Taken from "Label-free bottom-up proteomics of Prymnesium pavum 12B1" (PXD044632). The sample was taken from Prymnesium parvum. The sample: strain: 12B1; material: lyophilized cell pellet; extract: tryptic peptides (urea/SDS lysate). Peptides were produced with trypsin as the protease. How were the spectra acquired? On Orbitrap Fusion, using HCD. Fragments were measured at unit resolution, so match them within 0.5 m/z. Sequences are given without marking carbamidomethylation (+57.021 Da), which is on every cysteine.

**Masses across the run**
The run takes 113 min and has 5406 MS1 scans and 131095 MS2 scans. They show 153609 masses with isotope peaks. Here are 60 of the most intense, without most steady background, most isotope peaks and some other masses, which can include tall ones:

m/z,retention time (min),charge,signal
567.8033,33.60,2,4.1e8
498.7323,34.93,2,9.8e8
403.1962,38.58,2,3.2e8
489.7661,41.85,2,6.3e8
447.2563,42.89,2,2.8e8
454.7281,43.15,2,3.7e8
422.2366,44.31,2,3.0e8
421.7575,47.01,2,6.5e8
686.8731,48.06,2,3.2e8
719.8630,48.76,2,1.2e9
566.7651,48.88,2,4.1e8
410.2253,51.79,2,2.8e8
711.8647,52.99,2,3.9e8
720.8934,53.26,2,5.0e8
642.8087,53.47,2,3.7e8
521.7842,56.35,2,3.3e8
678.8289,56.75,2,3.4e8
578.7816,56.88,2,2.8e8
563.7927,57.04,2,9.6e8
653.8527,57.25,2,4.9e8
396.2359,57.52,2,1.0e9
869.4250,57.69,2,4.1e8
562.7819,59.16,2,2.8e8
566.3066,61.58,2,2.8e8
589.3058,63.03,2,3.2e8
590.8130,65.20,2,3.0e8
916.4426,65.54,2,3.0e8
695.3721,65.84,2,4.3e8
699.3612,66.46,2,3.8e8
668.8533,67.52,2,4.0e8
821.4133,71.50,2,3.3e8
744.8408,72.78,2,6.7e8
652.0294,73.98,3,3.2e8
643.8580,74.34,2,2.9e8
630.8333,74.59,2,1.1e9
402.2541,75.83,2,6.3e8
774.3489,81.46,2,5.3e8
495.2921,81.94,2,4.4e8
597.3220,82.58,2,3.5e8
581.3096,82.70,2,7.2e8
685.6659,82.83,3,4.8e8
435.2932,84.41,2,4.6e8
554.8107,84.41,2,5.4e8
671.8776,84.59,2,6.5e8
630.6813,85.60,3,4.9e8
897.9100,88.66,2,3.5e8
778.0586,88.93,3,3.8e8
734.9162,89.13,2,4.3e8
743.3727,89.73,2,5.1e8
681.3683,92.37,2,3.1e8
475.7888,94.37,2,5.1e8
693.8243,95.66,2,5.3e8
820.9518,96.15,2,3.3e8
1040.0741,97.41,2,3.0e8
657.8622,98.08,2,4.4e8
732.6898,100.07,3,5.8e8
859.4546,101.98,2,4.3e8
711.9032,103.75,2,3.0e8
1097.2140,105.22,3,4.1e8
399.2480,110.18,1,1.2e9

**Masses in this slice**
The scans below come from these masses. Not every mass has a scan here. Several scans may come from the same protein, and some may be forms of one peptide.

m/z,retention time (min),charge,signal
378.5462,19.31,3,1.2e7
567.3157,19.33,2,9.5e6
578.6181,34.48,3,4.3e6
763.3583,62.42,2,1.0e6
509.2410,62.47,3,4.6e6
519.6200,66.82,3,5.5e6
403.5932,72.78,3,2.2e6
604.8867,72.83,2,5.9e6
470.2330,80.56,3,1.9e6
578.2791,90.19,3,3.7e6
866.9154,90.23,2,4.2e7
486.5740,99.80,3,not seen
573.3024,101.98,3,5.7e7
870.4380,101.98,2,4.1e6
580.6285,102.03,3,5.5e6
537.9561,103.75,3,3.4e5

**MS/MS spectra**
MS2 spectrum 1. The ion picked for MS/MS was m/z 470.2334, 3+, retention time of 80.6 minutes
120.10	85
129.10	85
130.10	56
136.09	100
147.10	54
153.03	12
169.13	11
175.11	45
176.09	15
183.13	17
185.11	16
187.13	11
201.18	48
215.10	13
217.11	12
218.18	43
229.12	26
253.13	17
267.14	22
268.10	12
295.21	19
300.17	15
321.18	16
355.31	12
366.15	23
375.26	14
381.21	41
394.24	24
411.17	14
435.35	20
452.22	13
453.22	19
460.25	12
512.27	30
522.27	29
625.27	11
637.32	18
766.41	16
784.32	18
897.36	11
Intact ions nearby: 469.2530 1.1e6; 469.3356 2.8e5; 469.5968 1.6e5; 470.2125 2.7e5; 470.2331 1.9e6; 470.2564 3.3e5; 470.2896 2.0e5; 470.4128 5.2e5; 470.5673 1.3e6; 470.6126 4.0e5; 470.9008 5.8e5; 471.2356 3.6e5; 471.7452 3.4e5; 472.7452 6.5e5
Assignments: none made
Likeliest peptide: not identified

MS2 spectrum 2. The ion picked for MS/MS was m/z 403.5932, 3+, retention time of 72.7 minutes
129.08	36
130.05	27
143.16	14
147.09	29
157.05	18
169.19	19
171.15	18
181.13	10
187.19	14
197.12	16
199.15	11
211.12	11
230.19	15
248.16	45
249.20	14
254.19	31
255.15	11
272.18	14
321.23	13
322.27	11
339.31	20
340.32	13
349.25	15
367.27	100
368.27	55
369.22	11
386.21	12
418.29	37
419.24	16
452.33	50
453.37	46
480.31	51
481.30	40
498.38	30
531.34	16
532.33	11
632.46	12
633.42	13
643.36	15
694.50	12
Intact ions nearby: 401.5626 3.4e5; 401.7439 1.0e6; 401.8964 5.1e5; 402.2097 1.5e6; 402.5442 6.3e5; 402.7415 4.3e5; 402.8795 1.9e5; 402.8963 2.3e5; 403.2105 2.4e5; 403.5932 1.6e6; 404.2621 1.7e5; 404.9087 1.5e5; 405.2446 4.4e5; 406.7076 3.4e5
Assignments: {"y1 +K": 147.09, "y2 +T": 248.16, "y3++ +L": 181.13, "y4 +G": 418.29, "y5 +I": 531.34, "y6 +T": 632.46, "b2 +RP": 254.19, "b3 +L": 367.27, "b4 +L": 480.31, "y2-H2O": 230.19, "b3-H2O": 349.25, "a3": 339.31, "a4": 452.33, "a1 or y1-H2O": 129.08}
Likeliest peptide: RPLLPTIGLTK
Confidence in the match: secure, 99%
Protein: Phosphofructokinase domain-containing protein (AB1Y20_004730, A0AB34IYD4)

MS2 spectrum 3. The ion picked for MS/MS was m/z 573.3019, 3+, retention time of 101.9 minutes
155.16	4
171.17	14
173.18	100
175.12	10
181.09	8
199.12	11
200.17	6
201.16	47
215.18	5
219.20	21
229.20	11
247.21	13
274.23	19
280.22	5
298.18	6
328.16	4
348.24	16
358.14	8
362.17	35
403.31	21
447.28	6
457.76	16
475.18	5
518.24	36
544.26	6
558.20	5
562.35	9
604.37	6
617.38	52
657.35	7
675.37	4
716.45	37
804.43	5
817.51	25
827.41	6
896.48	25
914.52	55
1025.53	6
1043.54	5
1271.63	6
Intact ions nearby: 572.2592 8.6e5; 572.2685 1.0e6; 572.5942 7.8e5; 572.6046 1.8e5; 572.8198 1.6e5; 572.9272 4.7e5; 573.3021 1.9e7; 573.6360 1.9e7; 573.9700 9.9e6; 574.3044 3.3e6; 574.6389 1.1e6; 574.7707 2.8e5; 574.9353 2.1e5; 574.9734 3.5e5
Assignments: {"y1 +R": 175.12, "y2 +V": 274.23, "y3 +E": 403.31, "y4 +D": 518.24, "y5 +V": 617.38, "y6 +V": 716.45, "y7 +T": 817.51, "y8 +P": 914.52, "y8++": 457.76, "y9 +E": 1043.54, "y11 +DL": 1271.63, "b2 +TV": 201.16, "b3 +F": 348.24, "b4 +V": 447.28, "b5 +D": 562.35, "b6 +L": 675.37, "b7 +E": 804.43, "y8-H2O": 896.48, "y9-H2O": 1025.53, "b5-H2O": 544.26, "b6-H2O": 657.35, "a2": 173.18}
Likeliest peptide: TVFVDLEPTVVDEVR
Confidence in the match: secure, 99%
Protein: Tubulin alpha chain (AB1Y20_015867, A0AB34K1P5)

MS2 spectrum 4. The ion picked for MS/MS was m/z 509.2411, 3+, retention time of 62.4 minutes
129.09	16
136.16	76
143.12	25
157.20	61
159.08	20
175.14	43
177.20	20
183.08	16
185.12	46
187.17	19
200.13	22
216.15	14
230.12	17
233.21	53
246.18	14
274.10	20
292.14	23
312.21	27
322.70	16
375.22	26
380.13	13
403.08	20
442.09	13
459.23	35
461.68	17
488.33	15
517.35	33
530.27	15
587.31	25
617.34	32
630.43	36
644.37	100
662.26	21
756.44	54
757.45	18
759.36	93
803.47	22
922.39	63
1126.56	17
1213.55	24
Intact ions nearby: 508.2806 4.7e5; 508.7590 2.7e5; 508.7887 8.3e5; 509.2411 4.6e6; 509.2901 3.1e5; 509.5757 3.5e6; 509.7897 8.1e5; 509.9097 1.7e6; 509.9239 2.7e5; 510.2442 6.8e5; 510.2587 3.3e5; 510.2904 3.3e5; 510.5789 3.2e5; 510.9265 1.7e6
Assignments: {"y1 +R": 175.14, "y2 +H": 312.21, "y3 +F": 459.23, "y3++": 230.12, "y4 +A": 530.27, "y5 +G": 587.31, "y6 +G": 644.37, "y6++": 322.70, "y7 +D": 759.36, "y7++": 380.13, "y8 +Y": 922.39, "y8++": 461.68, "y10 +GF": 1126.56, "y11 +S": 1213.55, "b2 +LA": 185.12, "y12-H2O++": 662.26, "b7-H2O++": 375.22, "Imm-Y": 136.16}
Likeliest peptide: LAQSGFYDGGAFHR
Confidence in the match: secure, 99%
Protein: Peptidyl-prolyl cis-trans isomerase (AB1Y20_010174, A0AB34K772)

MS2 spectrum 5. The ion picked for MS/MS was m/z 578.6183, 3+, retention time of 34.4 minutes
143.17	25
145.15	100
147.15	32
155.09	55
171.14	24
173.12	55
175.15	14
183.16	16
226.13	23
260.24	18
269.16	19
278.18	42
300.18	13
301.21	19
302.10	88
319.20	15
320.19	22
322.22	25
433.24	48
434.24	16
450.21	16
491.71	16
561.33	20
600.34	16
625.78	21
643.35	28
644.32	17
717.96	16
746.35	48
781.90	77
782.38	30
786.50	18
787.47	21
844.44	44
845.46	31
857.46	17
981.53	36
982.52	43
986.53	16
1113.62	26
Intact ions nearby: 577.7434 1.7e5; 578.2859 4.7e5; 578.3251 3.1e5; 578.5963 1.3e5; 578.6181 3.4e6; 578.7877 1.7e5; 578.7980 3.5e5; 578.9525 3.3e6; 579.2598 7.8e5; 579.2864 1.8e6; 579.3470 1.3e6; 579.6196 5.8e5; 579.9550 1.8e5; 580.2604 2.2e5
Assignments: {"y1 +R": 175.15, "y4 +GNS": 433.24, "y6 +PI": 643.35, "y8 +GS": 787.47, "y9 +G": 844.44, "y10 +H": 981.53, "y12++ +HM": 625.78, "y15++ +GAL": 746.35, "b2 +AT": 173.12, "b4 +AG": 301.21, "b2-H2O": 155.09, "b3-H2O": 226.13, "b11-H2O": 986.53, "a2": 145.15, "y4 isotope": 434.24}
Likeliest peptide: ATAGALHMHGGSPIGNSR
Confidence in the match: secure, 99%
Protein: Phosphofructokinase domain-containing protein (AB1Y20_004730, A0AB34IYD4)

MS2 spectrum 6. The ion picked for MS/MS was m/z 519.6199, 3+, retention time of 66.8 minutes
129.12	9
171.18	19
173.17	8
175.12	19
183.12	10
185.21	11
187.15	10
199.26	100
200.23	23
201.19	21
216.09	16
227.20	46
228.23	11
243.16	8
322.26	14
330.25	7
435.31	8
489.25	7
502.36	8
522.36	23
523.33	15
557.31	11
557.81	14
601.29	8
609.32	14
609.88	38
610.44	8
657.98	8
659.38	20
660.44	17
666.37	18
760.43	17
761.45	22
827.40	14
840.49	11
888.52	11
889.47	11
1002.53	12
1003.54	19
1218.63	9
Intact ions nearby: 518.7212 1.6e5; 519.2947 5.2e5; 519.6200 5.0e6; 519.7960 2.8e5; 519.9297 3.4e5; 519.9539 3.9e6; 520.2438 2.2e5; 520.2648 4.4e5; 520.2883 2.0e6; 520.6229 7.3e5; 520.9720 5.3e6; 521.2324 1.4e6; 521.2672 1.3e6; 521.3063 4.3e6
Assignments: {"y1 +R": 175.12, "y3 +IF": 435.31, "y4 +S": 522.36, "y5 +H": 659.38, "y5++": 330.25, "y6 +T": 760.43, "y7 +Q": 888.52, "y8 +N": 1002.53, "b2 +IL": 227.20, "b11-NH3": 1218.63, "a2": 199.26, "y2 or b3-H2O": 322.26, "y10++ or b11-H2O++": 609.32}
Likeliest peptide: ILISQNQTHSIFR
Confidence in the match: secure, 99%
Protein: G protein-coupled receptor kinase (AB1Y20_007147, A0AB34IWA1)

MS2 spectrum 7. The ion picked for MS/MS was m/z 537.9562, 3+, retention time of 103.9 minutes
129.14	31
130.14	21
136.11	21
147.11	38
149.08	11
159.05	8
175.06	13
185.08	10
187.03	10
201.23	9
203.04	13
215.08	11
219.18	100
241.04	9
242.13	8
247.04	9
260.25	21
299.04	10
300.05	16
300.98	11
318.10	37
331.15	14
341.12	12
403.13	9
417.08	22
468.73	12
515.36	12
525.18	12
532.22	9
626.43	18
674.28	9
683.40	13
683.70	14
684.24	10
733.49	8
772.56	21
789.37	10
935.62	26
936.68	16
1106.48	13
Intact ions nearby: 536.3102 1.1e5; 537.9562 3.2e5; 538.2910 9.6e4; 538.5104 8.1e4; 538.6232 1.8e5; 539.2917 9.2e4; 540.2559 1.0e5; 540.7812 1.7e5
Assignments: {"y1 +K": 147.11, "y2 +L": 260.25, "y3 +A": 331.15, "y5 +LA": 515.36, "y7 +KE": 772.56, "y8 +Y": 935.62, "y8++": 468.73, "y9++ +L": 525.18, "y12++ +DSD": 683.70, "b2 +FV": 247.04, "y1-H2O": 129.14, "a2": 219.18, "p-H2O+++": 532.22, "Imm-Y": 136.11, "y8 isotope": 936.68}
Likeliest peptide: FVDSDLYKELAALK
Confidence in the match: secure, 99%
Protein: G protein-coupled receptor kinase (AB1Y20_007147, A0AB34IWA1)

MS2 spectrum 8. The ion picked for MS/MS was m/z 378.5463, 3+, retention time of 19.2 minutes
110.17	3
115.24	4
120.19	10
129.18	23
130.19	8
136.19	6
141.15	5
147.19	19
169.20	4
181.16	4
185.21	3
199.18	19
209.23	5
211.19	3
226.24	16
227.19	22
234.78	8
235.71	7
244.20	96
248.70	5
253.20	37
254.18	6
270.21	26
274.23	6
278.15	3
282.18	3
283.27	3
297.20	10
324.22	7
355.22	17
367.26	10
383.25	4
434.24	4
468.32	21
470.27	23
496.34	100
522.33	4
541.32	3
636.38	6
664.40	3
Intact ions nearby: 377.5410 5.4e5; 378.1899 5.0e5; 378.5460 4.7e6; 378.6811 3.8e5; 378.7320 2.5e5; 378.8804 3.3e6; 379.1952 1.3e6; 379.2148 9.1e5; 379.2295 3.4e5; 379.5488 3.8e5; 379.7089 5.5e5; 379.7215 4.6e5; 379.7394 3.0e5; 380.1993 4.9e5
Assignments: {"y1 +K": 147.19, "y2 +P": 244.20, "y4 +PE": 470.27, "y5 +A": 541.32, "b2 +LR": 270.21, "b3 +P": 367.26, "b4 +E": 496.34, "b4++": 248.70, "b5++ +P": 297.20, "b6 +A": 664.40, "y1-H2O": 129.18, "y2-H2O": 226.24, "y2-NH3": 227.19, "y3-H2O": 355.22, "b2-NH3": 253.20, "a4": 468.32}
Likeliest peptide: LRPEPAPEPK
Confidence in the match: secure, 99%
Protein: Uncharacterized protein (AB1Y20_003643, A0AB34J7N9)

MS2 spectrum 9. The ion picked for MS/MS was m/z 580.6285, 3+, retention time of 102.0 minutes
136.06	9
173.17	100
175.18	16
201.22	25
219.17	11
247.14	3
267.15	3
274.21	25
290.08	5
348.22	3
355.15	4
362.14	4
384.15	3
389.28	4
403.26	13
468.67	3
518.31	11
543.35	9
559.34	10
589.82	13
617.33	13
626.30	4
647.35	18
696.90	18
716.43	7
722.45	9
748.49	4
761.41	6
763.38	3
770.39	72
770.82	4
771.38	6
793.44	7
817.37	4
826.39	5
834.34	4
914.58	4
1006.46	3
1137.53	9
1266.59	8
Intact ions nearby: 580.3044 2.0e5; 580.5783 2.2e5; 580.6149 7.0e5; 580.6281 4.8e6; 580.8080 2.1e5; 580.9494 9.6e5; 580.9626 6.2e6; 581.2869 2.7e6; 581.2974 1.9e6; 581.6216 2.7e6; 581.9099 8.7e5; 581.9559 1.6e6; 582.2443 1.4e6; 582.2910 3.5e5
Relative to scan 3, this peptide measures about 21.98 Da heavier. The peaks in common include scan 3's y1, y2, y3, y4, y5, y6, y7 and y8. Shifted by that mass: scan 3's b7 to 826.39.
Assignments: {"y1 +R": 175.18, "y2 +V": 274.21, "y3 +E": 403.26, "y4 +D": 518.31, "y5 +V": 617.33, "y6 +V": 716.43, "y7 +T": 817.37, "y8 +P": 914.58, "y11++ +D[+21.9819]LE": 647.35, "y12++ +V": 696.90, "y13++ +F": 770.39, "b2 +TV": 201.22, "b3 +F": 348.22, "b7": 826.39, "y13-H2O++": 761.41, "b9-H2O": 1006.46, "a2": 173.17}
Likeliest peptide: TVFVDLEPTVVDEVR, carrying a sodium ion in place of a proton (+21.982 Da) at an undetermined site
Confidence in the match: probable, 90%
Protein: Tubulin alpha chain (AB1Y20_015867, A0AB34K1P5)

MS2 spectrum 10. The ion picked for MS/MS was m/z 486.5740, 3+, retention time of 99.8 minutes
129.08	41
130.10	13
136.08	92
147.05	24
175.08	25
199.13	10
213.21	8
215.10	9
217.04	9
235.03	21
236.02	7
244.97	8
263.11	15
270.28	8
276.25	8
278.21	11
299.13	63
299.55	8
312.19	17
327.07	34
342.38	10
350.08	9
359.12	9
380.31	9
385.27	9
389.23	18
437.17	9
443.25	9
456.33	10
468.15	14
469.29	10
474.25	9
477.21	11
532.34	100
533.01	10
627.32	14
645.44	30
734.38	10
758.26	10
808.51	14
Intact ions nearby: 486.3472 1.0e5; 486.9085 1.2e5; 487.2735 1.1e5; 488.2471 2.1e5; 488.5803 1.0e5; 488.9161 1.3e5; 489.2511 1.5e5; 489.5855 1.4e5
Assignments: {"y1 +K": 147.05, "y2 +M": 278.21, "y3++ +F": 213.21, "y5 +DS": 627.32, "y6 +M": 758.26, "y7++ +D": 437.17, "b2 +FK": 276.25, "b3 +I": 389.23, "y1-H2O": 129.08}
Likeliest peptide: FKIPVDMDSFMK
Confidence in the match: secure, 99%
Protein: Calmodulin (AB1Y20_003861, A0AB34J7S2)

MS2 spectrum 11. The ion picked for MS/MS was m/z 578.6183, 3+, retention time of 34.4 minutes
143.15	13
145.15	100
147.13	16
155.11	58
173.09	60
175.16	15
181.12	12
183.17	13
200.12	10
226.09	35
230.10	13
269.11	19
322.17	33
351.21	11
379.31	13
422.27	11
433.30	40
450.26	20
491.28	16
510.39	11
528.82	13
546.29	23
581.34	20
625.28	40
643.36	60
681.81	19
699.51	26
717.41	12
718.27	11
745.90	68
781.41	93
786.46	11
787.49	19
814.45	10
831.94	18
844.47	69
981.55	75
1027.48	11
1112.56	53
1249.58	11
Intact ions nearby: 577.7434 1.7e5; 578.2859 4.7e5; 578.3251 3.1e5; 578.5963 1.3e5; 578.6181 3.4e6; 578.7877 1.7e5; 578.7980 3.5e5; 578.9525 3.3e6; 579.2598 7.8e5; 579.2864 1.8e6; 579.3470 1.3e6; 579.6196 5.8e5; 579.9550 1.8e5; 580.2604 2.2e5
The same precursor as scan 5 and at about the same time. Shared peaks include scan 5's b2, y1, y4, y6, y8, y9, y10 and y15++.
Assignments: {"y1 +R": 175.16, "y4 +GNS": 433.30, "y5 +I": 546.29, "y6 +P": 643.36, "y8 +GS": 787.49, "y9 +G": 844.47, "y10 +H": 981.55, "y10++": 491.28, "y11 +M": 1112.56, "y12 +H": 1249.58, "y12++": 625.28, "y13++ +L": 681.81, "y14++ +A": 717.41, "y15++ +G": 745.90, "y16++ +A": 781.41, "y17++ +T": 831.94, "b2 +AT": 173.09, "b2-H2O": 155.11, "b3-H2O": 226.09, "a2": 145.15, "y6++ or y10-H2O+++": 322.17}
Likeliest peptide: ATAGALHMHGGSPIGNSR
Confidence in the match: secure, 99%
Protein: Phosphofructokinase domain-containing protein (AB1Y20_004730, A0AB34IYD4)

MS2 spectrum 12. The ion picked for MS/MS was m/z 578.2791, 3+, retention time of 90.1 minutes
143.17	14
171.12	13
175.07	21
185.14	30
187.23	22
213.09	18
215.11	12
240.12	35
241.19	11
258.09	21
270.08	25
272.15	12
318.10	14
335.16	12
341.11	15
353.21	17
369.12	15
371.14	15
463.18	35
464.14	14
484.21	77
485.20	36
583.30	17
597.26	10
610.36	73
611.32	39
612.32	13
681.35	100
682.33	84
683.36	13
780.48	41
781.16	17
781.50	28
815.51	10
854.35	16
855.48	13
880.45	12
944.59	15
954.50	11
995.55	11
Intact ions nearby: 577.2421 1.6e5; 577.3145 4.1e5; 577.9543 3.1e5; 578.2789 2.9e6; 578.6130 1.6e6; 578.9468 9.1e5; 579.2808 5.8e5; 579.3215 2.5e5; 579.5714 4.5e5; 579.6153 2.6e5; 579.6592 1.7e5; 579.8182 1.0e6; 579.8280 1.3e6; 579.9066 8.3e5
Assignments: {"y1 +R": 175.07, "y2 +C": 335.16, "y3 +Q": 463.18, "y4 +F": 610.36, "y5 +A": 681.35, "y5++": 341.11, "b2 +EQ": 258.09, "b3 +L": 371.14, "b5 +PD": 583.30, "b8 +GVD": 854.35, "y2-NH3": 318.10, "b2-H2O": 240.12, "b3-H2O": 353.21, "y3 isotope": 464.14, "y4 isotope": 611.32}
Likeliest peptide: EQLPDGVDVVAFQCR
Confidence in the match: secure, 99%
Protein: sulfate adenylyltransferase (AB1Y20_018687, A0AB34JS56)

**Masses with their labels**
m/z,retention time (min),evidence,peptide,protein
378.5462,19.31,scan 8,LRPEPAPEPK,Uncharacterized protein (A0AB34J7N9)
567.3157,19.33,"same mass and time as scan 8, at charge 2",LRPEPAPEPK,Uncharacterized protein (A0AB34J7N9)
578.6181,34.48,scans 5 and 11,ATAGALHMHGGSPIGNSR,Phosphofructokinase domain-containing protein (A0AB34IYD4)
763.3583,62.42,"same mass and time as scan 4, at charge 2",LAQSGFYDGGAFHR,Peptidyl-prolyl cis-trans isomerase (A0AB34K772)
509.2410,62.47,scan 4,LAQSGFYDGGAFHR,Peptidyl-prolyl cis-trans isomerase (A0AB34K772)
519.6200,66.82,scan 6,ILISQNQTHSIFR,G protein-coupled receptor kinase (A0AB34IWA1)
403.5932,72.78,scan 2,RPLLPTIGLTK,Phosphofructokinase domain-containing protein (A0AB34IYD4)
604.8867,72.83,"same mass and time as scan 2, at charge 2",RPLLPTIGLTK,Phosphofructokinase domain-containing protein (A0AB34IYD4)
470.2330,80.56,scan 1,unassigned,-
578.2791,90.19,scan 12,EQLPDGVDVVAFQCR,sulfate adenylyltransferase (A0AB34JS56)
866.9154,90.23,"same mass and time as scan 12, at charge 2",EQLPDGVDVVAFQCR,sulfate adenylyltransferase (A0AB34JS56)
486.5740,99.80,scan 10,FKIPVDMDSFMK,Calmodulin (A0AB34J7S2)
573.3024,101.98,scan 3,TVFVDLEPTVVDEVR,Tubulin alpha chain (A0AB34K1P5)
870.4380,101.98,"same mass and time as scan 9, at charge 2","TVFVDLEPTVVDEVR, carrying a sodium ion in place of a proton (+21.982 Da) at an undetermined site",Tubulin alpha chain (A0AB34K1P5)
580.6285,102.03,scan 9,TVFVDLEPTVVDEVR with a sodium ion in place of a proton (+21.982 Da); the site is not settled,Tubulin alpha chain (A0AB34K1P5)
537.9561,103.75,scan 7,FVDSDLYKELAALK,G protein-coupled receptor kinase (A0AB34IWA1)

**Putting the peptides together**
- Scans 2, 5 and 11: 2 peptides of Phosphofructokinase domain-containing protein (AB1Y20_004730, A0AB34IYD4). These scans cover residues 80-97 and 235-245 of its 426 residues.
- Scans 6 and 7: 2 peptides of G protein-coupled receptor kinase (AB1Y20_007147, A0AB34IWA1). These scans cover residues 123-136 and 183-195 of its 526 residues.